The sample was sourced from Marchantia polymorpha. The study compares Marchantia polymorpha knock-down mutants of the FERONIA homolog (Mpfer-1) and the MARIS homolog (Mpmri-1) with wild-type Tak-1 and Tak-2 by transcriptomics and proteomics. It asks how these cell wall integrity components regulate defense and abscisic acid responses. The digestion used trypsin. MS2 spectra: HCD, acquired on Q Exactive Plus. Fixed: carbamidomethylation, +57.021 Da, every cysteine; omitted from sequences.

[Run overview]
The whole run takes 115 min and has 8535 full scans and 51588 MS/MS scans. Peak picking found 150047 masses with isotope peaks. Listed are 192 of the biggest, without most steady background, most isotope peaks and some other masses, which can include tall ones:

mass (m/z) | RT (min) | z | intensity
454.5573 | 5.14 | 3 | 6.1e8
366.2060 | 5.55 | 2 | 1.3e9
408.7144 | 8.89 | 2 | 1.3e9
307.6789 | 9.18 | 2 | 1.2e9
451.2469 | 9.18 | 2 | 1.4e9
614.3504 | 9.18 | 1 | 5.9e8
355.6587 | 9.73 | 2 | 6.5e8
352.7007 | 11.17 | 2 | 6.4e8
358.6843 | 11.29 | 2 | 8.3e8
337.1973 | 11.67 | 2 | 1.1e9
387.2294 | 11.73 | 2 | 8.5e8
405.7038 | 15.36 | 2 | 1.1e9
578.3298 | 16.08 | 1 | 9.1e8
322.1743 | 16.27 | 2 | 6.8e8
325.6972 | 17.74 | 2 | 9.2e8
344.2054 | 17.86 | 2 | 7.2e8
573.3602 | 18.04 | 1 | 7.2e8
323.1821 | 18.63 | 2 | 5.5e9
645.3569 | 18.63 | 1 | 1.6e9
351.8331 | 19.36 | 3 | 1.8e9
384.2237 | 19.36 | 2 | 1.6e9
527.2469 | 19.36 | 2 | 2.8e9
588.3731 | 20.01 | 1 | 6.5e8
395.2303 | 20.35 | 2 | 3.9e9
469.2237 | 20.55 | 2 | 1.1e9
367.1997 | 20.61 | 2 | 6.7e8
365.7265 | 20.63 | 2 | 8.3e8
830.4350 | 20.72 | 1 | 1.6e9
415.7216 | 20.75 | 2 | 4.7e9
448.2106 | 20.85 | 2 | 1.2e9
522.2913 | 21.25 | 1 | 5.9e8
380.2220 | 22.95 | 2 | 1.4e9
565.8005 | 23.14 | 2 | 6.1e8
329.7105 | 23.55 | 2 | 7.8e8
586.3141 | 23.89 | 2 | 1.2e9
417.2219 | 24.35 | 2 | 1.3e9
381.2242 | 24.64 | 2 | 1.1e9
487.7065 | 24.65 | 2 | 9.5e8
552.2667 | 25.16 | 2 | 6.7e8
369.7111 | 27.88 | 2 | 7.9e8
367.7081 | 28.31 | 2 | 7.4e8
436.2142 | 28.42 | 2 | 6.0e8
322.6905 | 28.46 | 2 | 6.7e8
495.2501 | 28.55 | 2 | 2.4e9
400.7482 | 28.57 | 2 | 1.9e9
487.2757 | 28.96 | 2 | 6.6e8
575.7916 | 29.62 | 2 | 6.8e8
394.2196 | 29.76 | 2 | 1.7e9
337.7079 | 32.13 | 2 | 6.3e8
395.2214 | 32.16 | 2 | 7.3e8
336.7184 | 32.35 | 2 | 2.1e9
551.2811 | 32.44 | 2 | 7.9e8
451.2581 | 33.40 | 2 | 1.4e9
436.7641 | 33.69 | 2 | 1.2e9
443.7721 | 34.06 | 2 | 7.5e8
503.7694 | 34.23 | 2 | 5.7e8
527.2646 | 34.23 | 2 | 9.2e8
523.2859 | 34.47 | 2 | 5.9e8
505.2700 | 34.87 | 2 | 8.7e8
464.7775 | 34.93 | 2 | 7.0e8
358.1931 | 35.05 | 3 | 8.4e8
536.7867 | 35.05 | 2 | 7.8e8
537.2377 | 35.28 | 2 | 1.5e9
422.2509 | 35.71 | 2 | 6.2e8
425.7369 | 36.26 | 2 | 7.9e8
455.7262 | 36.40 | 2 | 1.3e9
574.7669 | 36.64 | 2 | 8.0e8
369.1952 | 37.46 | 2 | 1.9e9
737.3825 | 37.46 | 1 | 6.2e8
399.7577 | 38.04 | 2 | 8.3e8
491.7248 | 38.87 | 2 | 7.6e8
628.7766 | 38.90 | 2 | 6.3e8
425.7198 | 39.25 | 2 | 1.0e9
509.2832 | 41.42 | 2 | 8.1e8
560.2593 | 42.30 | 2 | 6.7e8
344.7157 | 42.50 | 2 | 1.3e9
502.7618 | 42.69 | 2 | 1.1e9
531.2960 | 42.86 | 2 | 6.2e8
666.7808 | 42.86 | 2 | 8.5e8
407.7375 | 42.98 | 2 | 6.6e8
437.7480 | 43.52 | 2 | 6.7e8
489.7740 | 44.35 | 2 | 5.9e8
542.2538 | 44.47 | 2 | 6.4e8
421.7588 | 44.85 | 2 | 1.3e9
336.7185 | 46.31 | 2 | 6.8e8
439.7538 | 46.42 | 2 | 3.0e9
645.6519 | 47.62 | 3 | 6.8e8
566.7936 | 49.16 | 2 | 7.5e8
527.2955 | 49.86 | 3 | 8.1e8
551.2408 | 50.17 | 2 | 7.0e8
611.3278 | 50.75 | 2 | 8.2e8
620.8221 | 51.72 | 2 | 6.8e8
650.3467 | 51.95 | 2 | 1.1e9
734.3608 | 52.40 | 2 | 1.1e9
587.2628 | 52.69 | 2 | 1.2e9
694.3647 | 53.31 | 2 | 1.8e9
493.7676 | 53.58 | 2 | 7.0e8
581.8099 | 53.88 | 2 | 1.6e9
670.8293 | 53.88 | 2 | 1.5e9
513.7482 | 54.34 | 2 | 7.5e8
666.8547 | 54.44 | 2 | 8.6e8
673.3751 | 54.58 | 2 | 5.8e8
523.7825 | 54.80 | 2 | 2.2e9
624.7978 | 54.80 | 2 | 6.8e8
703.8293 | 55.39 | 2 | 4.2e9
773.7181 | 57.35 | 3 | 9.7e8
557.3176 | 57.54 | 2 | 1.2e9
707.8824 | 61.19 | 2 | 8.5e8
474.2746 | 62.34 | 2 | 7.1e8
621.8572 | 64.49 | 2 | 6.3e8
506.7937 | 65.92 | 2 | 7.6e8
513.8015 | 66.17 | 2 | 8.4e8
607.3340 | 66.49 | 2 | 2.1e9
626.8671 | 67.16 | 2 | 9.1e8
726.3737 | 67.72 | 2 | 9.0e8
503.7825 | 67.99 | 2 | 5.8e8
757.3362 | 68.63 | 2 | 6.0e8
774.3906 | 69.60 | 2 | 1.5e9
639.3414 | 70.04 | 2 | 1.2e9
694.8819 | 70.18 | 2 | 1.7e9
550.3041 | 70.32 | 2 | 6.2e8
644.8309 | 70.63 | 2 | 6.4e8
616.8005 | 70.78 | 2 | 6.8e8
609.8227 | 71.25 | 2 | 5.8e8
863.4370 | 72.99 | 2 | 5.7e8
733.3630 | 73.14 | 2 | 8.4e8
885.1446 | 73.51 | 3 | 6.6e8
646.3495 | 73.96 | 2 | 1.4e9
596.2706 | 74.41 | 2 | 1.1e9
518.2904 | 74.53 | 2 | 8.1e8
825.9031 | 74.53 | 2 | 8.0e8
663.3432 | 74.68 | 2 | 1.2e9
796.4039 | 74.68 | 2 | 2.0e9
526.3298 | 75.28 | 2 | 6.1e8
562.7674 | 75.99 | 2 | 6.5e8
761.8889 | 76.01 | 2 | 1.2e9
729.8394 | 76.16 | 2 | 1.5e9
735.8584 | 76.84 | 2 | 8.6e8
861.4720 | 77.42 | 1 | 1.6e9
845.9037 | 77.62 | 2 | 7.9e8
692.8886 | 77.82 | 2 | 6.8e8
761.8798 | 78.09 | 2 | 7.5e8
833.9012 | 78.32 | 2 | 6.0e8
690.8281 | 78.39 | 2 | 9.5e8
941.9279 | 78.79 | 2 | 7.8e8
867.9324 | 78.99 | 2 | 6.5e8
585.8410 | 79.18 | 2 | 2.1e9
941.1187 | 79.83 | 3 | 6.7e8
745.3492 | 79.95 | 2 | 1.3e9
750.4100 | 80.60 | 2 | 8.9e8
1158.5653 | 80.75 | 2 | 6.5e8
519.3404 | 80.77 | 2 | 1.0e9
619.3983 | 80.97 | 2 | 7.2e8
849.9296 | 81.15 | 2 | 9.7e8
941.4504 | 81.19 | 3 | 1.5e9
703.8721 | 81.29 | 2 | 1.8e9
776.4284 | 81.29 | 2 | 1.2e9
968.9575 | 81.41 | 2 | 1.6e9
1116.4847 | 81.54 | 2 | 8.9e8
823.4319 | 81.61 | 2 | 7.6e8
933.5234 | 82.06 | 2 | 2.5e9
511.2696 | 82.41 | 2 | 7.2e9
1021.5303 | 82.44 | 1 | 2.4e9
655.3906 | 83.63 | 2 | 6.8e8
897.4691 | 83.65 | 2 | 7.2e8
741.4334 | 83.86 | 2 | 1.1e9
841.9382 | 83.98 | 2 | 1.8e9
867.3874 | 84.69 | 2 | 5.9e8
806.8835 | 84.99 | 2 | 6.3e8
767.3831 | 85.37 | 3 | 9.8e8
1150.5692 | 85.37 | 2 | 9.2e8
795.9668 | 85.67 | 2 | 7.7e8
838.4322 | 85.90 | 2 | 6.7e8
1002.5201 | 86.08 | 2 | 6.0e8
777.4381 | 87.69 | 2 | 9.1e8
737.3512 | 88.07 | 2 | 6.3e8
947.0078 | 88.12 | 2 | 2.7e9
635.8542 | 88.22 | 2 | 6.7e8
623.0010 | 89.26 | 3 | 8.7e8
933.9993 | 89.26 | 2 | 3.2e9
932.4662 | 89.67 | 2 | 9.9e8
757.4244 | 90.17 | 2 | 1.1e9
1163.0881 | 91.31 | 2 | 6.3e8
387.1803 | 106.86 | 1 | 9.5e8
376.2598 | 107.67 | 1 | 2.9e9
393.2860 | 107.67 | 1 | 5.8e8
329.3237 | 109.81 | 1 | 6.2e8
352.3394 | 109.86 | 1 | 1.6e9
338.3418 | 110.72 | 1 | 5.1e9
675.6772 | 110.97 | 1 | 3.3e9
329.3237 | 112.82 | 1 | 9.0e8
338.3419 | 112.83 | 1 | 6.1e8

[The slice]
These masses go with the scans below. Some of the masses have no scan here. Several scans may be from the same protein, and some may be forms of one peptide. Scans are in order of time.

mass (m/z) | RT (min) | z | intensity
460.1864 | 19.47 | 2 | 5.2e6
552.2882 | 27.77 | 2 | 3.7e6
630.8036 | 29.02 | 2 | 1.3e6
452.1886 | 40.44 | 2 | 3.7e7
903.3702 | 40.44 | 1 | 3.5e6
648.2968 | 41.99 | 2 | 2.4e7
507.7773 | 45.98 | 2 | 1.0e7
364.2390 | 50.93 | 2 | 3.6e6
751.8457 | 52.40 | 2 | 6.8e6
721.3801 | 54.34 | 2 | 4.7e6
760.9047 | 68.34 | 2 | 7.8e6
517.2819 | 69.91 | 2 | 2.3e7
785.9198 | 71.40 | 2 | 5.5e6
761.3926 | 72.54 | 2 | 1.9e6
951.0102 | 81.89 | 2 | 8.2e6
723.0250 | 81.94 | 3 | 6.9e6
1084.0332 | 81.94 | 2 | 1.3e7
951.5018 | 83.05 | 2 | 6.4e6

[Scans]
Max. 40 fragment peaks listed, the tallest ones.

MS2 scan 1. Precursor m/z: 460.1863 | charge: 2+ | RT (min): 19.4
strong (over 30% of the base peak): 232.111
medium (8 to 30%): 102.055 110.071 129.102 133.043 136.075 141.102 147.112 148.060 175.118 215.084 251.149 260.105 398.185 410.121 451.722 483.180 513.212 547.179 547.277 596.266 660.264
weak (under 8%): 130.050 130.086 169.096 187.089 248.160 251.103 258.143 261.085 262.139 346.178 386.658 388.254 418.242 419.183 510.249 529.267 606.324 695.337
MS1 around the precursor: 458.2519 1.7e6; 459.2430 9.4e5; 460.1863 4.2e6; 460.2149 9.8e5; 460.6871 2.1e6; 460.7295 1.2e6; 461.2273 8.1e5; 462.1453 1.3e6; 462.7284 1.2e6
Putative peptide: CVLHM[Oxidation]DE (prob. 0.99)
Peaks accounted for: 102.055 E immonium; 110.071 H immonium; 130.050 y1-H2O+; 133.043 a1+; 148.060 y1+; 232.111 a2+; 251.149 internal LH; 260.105 b2+; 386.658 b6++; 398.185 internal LHM[Oxidation]; 410.121 y3+; 483.180 y4-CH4SO+; 510.249 b4+; 513.212 internal LHM[Oxidation]D; 547.179 y4+; 596.266 y5-CH4SO+; 660.264 y5+; 695.337 y6-CH4SO+

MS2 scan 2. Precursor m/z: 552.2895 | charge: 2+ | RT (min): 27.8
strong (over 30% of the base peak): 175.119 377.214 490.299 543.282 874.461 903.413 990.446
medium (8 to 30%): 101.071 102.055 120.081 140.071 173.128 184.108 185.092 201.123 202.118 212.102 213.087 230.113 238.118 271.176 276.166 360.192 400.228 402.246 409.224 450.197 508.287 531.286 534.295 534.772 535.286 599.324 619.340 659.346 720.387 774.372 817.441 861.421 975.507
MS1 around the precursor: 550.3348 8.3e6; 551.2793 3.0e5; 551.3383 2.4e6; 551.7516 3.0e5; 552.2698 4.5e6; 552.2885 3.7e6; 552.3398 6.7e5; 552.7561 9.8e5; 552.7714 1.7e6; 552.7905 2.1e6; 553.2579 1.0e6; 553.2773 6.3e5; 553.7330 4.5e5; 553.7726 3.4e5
Putative peptide: QTGPTEITTR (prob. 0.99)
Peaks accounted for: 101.071 a1+; 102.055 E immonium; 175.119 y1+; 202.118 a2+; 212.102 b2-H2O+; 213.087 b2-NH3+; 230.113 b2+; 276.166 y2+; 377.214 y3+; 409.224 y7++; 490.299 y4+; 543.282 parent-H2O++; 619.340 y5+; 720.387 y6+; 817.441 y7+; 874.461 y8+; 975.507 y9+

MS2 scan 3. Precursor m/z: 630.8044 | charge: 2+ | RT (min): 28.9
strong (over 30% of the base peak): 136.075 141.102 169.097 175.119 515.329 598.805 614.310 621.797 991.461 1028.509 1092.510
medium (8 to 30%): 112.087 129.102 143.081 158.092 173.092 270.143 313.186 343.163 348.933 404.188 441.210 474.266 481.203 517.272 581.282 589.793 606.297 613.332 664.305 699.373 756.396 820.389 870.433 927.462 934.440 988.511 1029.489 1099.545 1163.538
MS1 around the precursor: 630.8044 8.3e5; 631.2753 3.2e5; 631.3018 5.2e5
Putative peptide: PATGNGVM[Oxidation]LNDR (prob. 0.99)
Peaks accounted for: 112.087 R-NH3 immonium; 141.102 a2+; 158.092 y1-NH3+; 169.097 b2+; 173.092 internal AT; 175.119 y1+; 270.143 b3+; 343.163 internal LND; 404.188 y3+; 441.210 b5+; 481.203 b6-NH3+; 517.272 y4+; 598.805 parent-CH4SO++; 621.797 parent-H2O++; 664.305 y5+; 699.373 y6-CH4SO+; 756.396 y7-CH4SO+; 820.389 y7+; 927.462 y9-CH4SO+; 934.440 y8+; 991.461 y9+; 1028.509 y10-CH4SO+; 1092.510 y10+; 1099.545 y11-CH4SO+; 1163.538 y11+

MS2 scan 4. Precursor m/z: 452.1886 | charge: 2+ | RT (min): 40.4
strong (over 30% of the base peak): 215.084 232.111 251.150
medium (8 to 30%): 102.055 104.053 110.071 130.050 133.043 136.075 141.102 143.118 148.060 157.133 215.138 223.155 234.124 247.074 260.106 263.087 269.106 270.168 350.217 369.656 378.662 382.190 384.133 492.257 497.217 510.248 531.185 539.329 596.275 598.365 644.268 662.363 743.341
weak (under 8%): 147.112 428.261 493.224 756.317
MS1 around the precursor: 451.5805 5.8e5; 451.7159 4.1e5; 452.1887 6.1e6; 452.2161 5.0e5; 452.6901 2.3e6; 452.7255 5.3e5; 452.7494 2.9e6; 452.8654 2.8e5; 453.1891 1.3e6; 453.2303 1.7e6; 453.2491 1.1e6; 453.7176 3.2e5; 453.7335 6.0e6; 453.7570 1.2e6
Compared with scan 1, this peptide measures about 16.00 Da lighter. Recurring here: scan 1's b2+, b4+ and y1+. Shifted by that mass, divided by the ion's charge: that scan's b6++ to 378.662, y4+ to 531.185, y5+ to 644.268.
Putative peptide: CVLHMDE (prob. 0.99)
Peaks accounted for: 102.055 E immonium; 104.053 M immonium; 110.071 H immonium; 130.050 y1-H2O+; 133.043 a1+; 148.060 y1+; 223.155 internal LH-CO; 232.111 a2+; 247.074 internal MD; 251.150 internal LH; 260.106 b2+; 263.087 y2+; 269.106 internal HM; 350.217 internal VLH; 369.656 b6-H2O++; 378.662 b6++; 382.190 internal LHM; 384.133 internal HMD; 497.217 internal LHMD; 510.248 b4+; 531.185 y4+; 644.268 y5+; 743.341 y6+; 756.317 b6+

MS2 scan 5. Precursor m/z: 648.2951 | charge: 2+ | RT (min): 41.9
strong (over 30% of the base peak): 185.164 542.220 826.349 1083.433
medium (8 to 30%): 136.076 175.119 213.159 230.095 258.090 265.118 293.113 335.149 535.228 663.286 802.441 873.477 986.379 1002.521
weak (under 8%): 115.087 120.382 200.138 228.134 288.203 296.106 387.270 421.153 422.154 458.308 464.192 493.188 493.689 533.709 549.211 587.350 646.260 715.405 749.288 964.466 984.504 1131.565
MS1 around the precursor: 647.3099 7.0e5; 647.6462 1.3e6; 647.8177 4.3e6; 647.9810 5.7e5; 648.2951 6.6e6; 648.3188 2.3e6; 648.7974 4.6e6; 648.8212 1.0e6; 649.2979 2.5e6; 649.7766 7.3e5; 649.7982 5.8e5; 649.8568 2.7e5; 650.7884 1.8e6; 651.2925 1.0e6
Putative peptide: VIPCYQAECR (prob. 0.99)
Peaks accounted for: 136.076 Y immonium; 175.119 y1+; 185.164 a2+; 213.159 b2+; 230.095 internal PC-CO; 258.090 internal PC; 335.149 y2+; 421.153 internal PCY; 464.192 y3+; 493.689 y7++; 533.709 y8-NH3++; 535.228 y4+; 542.220 y8++; 549.211 internal PCYQ; 646.260 y5-NH3+; 663.286 y5+; 749.288 internal PCYQAE; 826.349 y6+; 986.379 y7+; 1083.433 y8+
Further peaks fit a co-eluting peptide: YEEASQEAVLR, charge 2, m/z 647.82; its peaks: 288.203 y2+; 293.113 b2+; 387.270 y3+; 422.154 b3+; 458.308 y4+; 493.188 b4+; 587.350 y5+; 715.405 y6+; 802.441 y7+; 873.477 y8+; 1002.521 y9+; 1131.565 y10+

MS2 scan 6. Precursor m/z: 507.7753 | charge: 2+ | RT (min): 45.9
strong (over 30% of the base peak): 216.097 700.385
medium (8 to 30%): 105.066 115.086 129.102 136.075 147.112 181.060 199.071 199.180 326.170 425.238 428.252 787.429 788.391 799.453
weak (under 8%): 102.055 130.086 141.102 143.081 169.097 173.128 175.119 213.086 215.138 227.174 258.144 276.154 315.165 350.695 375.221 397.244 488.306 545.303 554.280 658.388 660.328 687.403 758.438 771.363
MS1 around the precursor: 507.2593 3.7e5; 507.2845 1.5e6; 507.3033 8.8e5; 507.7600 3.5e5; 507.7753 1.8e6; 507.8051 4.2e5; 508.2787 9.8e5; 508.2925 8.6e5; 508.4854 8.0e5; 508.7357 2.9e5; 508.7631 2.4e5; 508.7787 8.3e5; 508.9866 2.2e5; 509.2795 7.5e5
Putative peptide: SQVPDLVEK (prob. 0.99)
Peaks accounted for: 102.055 E immonium; 129.102 y1-H2O+; 130.086 y1-NH3+; 147.112 y1+; 199.071 b2-NH3+; 213.086 internal PD; 216.097 b2+; 258.144 y2-H2O+; 276.154 y2+; 315.165 b3+; 326.170 internal PDL; 350.695 y6++; 375.221 y3+; 425.238 internal VPDL; 488.306 y4+; 554.280 internal PDLVE; 700.385 y6+; 799.453 y7+

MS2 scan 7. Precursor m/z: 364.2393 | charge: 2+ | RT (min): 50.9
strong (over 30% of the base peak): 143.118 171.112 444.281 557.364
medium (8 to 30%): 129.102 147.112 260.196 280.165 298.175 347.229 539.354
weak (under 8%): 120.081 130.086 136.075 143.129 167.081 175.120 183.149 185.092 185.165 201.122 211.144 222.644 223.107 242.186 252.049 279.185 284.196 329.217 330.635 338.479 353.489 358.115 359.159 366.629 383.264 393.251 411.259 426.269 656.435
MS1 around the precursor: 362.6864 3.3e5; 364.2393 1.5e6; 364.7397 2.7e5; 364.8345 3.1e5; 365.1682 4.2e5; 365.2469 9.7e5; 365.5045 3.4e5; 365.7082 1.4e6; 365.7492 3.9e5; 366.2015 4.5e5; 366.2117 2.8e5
Putative peptide: AVLPSLK (prob. 0.95)
Peaks accounted for: 129.102 y1-H2O+; 130.086 y1-NH3+; 143.118 a2+; 147.112 y1+; 167.081 internal PS-H2O; 171.112 b2+; 183.149 internal LP-CO; 185.092 internal PS; 201.122 internal SL; 211.144 internal LP; 222.644 y4++; 242.186 y2-H2O+; 260.196 y2+; 279.185 y5++; 280.165 internal LPS-H2O; 284.196 b3+; 298.175 internal LPS; 329.217 y3-H2O+; 347.229 y3+; 411.259 internal LPSL; 426.269 y4-H2O+; 444.281 y4+; 539.354 y5-H2O+; 557.364 y5+; 656.435 y6+

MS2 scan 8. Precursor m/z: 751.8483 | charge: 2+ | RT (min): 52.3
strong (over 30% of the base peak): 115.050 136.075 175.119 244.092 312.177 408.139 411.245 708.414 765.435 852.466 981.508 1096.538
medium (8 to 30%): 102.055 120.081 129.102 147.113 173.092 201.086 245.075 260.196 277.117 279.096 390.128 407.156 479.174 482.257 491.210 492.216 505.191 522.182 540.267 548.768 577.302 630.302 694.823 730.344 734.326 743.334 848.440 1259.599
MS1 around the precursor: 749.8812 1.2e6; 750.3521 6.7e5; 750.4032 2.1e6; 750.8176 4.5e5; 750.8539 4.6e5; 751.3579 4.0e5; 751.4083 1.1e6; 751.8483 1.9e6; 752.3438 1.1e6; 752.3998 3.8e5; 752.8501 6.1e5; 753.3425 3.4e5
Putative peptide: no peptide assigned

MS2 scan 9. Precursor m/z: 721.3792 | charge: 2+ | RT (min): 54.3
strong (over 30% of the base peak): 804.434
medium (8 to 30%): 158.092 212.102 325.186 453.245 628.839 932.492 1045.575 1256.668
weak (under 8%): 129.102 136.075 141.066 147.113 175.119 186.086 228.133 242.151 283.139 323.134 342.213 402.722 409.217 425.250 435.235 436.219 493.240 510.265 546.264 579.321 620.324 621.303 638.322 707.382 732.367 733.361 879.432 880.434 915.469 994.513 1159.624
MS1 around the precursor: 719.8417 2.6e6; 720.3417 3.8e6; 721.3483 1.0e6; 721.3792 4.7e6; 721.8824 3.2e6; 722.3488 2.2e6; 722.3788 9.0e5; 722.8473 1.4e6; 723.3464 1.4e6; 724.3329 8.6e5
Putative peptide: NAPNLQPGAAVYAR (prob. 0.99)
Peaks accounted for: 136.075 Y immonium; 158.092 a2+; 175.119 y1+; 186.086 b2+; 212.102 internal PN; 228.133 internal NL; 242.151 internal LQ; 283.139 b3+; 325.186 internal PNL; 402.722 y8++; 409.217 y3+; 453.245 internal PNLQ; 493.240 b5-NH3+; 510.265 b5+; 579.321 y5+; 621.303 b6-NH3+; 628.839 y12++; 638.322 b6+; 707.382 y7+; 804.434 y8+; 915.469 y9-NH3+; 932.492 y9+; 1045.575 y10+; 1159.624 y11+; 1256.668 y12+

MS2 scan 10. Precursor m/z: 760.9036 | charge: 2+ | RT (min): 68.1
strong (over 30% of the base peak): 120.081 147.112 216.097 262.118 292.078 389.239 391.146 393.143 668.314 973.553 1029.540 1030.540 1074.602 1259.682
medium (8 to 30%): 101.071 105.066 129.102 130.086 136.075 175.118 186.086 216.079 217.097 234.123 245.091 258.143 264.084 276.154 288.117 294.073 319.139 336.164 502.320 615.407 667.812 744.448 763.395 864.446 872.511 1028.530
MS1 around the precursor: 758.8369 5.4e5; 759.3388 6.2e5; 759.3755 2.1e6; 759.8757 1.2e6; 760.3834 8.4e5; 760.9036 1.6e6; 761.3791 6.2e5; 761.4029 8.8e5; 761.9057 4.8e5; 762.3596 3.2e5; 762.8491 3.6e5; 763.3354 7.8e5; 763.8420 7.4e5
Putative peptide: FNGQTTQELILEK (prob. 0.99)
Peaks accounted for: 101.071 Q immonium; 120.081 F immonium; 129.102 y1-H2O+; 130.086 y1-NH3+; 147.112 y1+; 186.086 internal GQ; 234.123 a2+; 245.091 b2-NH3+; 258.143 y2-H2O+; 262.118 b2+; 276.154 y2+; 319.139 b3+; 389.239 y3+; 502.320 y4+; 615.407 y5+; 744.448 y6+; 872.511 y7+; 973.553 y8+; 1074.602 y9+; 1259.682 y11+

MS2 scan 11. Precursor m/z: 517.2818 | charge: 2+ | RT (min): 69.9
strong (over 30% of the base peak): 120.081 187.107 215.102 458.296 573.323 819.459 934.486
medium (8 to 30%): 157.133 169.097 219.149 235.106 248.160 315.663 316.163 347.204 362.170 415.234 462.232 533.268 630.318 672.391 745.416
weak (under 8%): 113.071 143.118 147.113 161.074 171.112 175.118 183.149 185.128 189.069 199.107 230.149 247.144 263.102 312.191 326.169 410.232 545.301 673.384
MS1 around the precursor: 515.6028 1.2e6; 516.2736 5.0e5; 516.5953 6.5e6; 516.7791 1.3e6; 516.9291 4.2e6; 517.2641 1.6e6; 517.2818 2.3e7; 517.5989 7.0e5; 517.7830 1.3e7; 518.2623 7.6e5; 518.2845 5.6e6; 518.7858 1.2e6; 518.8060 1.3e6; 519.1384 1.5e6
Putative peptide: VDFVDPITK (prob. 0.99)
Peaks accounted for: 120.081 F immonium; 147.113 y1+; 187.107 a2+; 215.102 b2+; 219.149 internal FV-CO; 230.149 y2-H2O+; 235.106 internal DF-CO; 247.144 internal FV; 248.160 y2+; 263.102 internal DF; 312.191 internal PIT; 326.169 internal DPI; 362.170 b3+; 410.232 y7++; 458.296 y4+; 573.323 y5+; 672.391 y6+; 819.459 y7+; 934.486 y8+
Further peaks fit a co-eluting peptide: ALPTFTAESPADATR, charge 3, m/z 516.60; its peaks: 175.118 y1+; 185.128 b2+; 347.204 y3+; 462.232 y4+; 533.268 y5+; 630.318 y6+

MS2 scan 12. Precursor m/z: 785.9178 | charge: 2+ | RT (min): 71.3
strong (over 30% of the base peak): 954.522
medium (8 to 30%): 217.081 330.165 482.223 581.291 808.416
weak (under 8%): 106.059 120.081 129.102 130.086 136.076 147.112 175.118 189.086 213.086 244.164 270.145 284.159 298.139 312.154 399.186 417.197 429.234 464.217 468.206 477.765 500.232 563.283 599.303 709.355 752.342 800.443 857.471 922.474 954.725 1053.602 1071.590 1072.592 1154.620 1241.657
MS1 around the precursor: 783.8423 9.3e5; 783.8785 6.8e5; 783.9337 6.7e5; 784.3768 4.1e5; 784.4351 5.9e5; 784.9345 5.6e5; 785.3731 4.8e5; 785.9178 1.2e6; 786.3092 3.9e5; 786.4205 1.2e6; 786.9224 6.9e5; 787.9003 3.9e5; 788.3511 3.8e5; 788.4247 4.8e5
Putative peptide: SELSTVPGPLSEQVK (prob. 0.99)
Peaks accounted for: 129.102 y1-H2O+; 130.086 y1-NH3+; 147.112 y1+; 189.086 a2+; 217.081 b2+; 312.154 b3-H2O+; 330.165 b3+; 399.186 b4-H2O+; 417.197 b4+; 429.234 y8++; 477.765 y9++; 500.232 b5-H2O+; 581.291 internal PGPLSE; 599.303 b6-H2O+; 800.443 y7+; 857.471 y8+; 954.522 y9+; 1241.657 y12+

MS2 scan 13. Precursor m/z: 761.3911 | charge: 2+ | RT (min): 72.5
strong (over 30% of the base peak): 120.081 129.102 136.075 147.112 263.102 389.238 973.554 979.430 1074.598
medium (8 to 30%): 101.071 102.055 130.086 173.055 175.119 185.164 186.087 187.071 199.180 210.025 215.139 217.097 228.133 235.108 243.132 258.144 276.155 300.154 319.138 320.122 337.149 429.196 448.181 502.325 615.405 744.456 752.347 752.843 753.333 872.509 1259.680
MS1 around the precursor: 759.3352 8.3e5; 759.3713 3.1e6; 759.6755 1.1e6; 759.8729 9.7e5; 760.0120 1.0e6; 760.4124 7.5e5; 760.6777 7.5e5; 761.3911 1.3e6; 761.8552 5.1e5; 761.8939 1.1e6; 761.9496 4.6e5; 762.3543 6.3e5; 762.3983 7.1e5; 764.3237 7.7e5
Compared with scan 10, this peptide measures about 0.98 Da heavier. Recurring here: scan 10's y2+, y3+, y4+, y5+, y7+, y8+, y9+ and y11+. Moved by the same mass: that scan's b3+ to 320.122.
Putative peptide: FN[Deamidated]GQTTQELILEK (prob. 0.98)
Peaks accounted for: 101.071 Q immonium; 102.055 E immonium; 120.081 F immonium; 129.102 y1-H2O+; 130.086 y1-NH3+; 147.112 y1+; 173.055 internal N[Deamidated]G; 186.087 internal GQ; 215.139 internal EL-CO; 235.108 a2+; 243.132 internal EL; 258.144 y2-H2O+; 263.102 b2+; 276.155 y2+; 320.122 b3+; 389.238 y3+; 448.181 b4+; 502.325 y4+; 615.405 y5+; 872.509 y7+; 973.554 y8+; 1074.598 y9+; 1259.680 y11+

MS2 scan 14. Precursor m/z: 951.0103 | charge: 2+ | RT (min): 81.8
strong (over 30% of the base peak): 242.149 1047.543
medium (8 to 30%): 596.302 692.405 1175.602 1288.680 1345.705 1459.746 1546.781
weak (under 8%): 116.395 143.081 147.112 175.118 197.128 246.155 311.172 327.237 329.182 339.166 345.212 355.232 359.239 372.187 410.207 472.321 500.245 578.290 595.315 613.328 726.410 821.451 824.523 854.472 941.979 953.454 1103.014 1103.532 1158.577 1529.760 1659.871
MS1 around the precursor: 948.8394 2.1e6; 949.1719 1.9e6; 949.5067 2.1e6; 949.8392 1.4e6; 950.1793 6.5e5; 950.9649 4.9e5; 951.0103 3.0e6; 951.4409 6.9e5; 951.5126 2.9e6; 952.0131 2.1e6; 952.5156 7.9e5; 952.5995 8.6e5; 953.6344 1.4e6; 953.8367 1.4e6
Putative peptide: AAVISNGLQPEEGYLLAR (prob. 0.99)
Peaks accounted for: 143.081 b2+; 175.118 y1+; 242.149 b3+; 246.155 y2+; 327.237 a4+; 355.232 b4+; 359.239 y3+; 372.187 internal ISNG; 472.321 y4+; 595.315 b7-H2O+; 596.302 b7-NH3+; 613.328 b7+; 692.405 y6+; 726.410 b8+; 821.451 y7+; 854.472 b9+; 1047.543 y9+; 1158.577 y10-NH3+; 1175.602 y10+; 1288.680 y11+; 1345.705 y12+; 1459.746 y13+; 1529.760 y14-NH3+; 1546.781 y14+; 1659.871 y15+

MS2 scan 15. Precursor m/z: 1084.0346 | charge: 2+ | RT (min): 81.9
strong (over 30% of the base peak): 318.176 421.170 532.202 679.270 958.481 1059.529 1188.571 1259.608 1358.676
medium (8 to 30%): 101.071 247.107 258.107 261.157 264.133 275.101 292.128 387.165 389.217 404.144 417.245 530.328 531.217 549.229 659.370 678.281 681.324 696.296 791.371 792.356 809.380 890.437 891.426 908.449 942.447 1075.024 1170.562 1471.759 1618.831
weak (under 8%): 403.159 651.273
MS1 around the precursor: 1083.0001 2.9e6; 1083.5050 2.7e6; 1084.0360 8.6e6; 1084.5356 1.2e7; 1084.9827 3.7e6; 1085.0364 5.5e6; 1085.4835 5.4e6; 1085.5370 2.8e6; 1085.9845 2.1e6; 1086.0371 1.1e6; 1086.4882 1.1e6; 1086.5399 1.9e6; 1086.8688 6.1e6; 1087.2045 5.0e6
Putative peptide: QYEQFLVAETPSDELVGNK (prob. 0.99)
Peaks accounted for: 101.071 a1+; 258.107 internal EQ; 261.157 y2+; 264.133 a2+; 275.101 b2-NH3+; 292.128 b2+; 318.176 y3+; 389.217 internal QFL; 403.159 b3-H2O+; 404.144 b3-NH3+; 417.245 y4+; 421.170 b3+; 530.328 y5+; 531.217 b4-H2O+; 532.202 b4-NH3+; 549.229 b4+; 659.370 y6+; 678.281 b5-H2O+; 679.270 b5-NH3+; 696.296 b5+; 791.371 b6-H2O+; 792.356 b6-NH3+; 809.380 b6+; 890.437 b7-H2O+; 891.426 b7-NH3+; 908.449 b7+; 958.481 y9+; 1059.529 y10+; 1075.024 parent-H2O++; 1170.562 y11-H2O+; 1188.571 y11+; 1259.608 y12+; 1358.676 y13+; 1471.759 y14+; 1618.831 y15+

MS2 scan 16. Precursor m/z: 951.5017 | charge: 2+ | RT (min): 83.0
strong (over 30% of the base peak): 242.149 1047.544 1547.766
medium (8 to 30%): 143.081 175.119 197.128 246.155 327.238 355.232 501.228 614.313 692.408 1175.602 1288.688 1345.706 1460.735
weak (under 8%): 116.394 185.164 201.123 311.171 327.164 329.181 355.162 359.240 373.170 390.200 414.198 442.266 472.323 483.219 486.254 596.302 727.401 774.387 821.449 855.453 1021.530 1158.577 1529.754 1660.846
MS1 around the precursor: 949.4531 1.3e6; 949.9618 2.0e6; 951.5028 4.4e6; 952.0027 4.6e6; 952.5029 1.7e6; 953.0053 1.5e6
Compared with scan 14, the neutral mass is about 0.98 Da heavier. Recurring here: that scan's y3+, y4+, y6+, y7+, y9+, y10+, y11+ and y12+. Moved by the same mass: that scan's b7+ to 614.313, b8+ to 727.401, b9+ to 855.453, y13+ to 1460.735, y14+ to 1547.766.
Putative peptide: AAVISN[Deamidated]GLQPEEGYLLAR (prob. 0.99)
Peaks accounted for: 143.081 b2+; 175.119 y1+; 201.123 internal IS; 242.149 b3+; 246.155 y2+; 327.238 a4+; 355.162 internal QPE; 355.232 b4+; 359.240 y3+; 373.170 internal ISN[Deamidated]G; 414.198 internal N[Deamidated]GLQ; 442.266 b5+; 472.323 y4+; 596.302 b7-H2O+; 614.313 b7+; 692.408 y6+; 727.401 b8+; 774.387 y14++; 821.449 y7+; 855.453 b9+; 1047.544 y9+; 1158.577 y10-NH3+; 1175.602 y10+; 1288.688 y11+; 1345.706 y12+; 1460.735 y13+; 1529.754 y14-H2O+; 1547.766 y14+; 1660.846 y15+

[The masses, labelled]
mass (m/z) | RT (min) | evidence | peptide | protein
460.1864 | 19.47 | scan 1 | CVLHM[Oxidation]DE | S-(hydroxymethyl)glutathione dehydrogenase (A0A176VY34)
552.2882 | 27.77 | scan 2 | QTGPTEITTR | SOUL heme-binding protein (A0A176VGZ4)
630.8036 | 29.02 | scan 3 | PATGNGVM[Oxidation]LNDR | S-(hydroxymethyl)glutathione dehydrogenase (A0A176VY34)
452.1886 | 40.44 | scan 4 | CVLHMDE | S-(hydroxymethyl)glutathione dehydrogenase (A0A176VY34)
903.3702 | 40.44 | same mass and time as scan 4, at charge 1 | CVLHMDE | S-(hydroxymethyl)glutathione dehydrogenase (A0A176VY34)
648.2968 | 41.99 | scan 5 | VIPCYQAECR | S-(hydroxymethyl)glutathione dehydrogenase (A0A176VY34)
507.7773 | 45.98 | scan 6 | SQVPDLVEK | S-(hydroxymethyl)glutathione dehydrogenase (A0A176VY34)
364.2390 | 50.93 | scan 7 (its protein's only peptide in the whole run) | AVLPSLK | NAD(P)-binding domain-containing protein (A0AAF6AS26) (rests on one peptide)
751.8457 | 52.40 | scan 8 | unknown | -
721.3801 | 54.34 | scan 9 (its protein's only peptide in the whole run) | NAPNLQPGAAVYAR | Ribosomal RNA-processing protein 40 (A0AAF6AQU3) (rests on one peptide)
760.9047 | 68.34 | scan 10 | FNGQTTQELILEK | SOUL heme-binding protein (A0A176VGZ4)
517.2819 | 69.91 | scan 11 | VDFVDPITK | SOUL heme-binding protein (A0A176VGZ4)
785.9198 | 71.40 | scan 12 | SELSTVPGPLSEQVK | SOUL heme-binding protein (A0A176VGZ4)
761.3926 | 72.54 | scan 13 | FN[Deamidated]GQTTQELILEK | SOUL heme-binding protein (A0A176VGZ4)
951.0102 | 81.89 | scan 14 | AAVISNGLQPEEGYLLAR | SOUL heme-binding protein (A0A176VGZ4)
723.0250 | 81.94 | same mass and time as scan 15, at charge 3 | QYEQFLVAETPSDELVGNK | SOUL heme-binding protein (A0A176VGZ4)
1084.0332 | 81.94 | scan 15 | QYEQFLVAETPSDELVGNK | SOUL heme-binding protein (A0A176VGZ4)
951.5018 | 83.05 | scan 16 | AAVISN[Deamidated]GLQPEEGYLLAR | SOUL heme-binding protein (A0A176VGZ4)

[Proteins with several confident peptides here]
- Scans 1, 3, 4, 5 and 6: 4 peptides of S-(hydroxymethyl)glutathione dehydrogenase (AXG93_4368s1370, A0A176VY34). These scans cover residues 92-101, 119-130, 337-345 and 381-387 of its 387 residues.
- Scans 2, 10, 11, 12, 13, 14, 15 and 16: 6 peptides of SOUL heme-binding protein (AXG93_411s1090, A0A176VGZ4). These scans cover residues 121-129, 158-167, 254-272, 316-330, 344-356 and 362-379 of its 406 residues.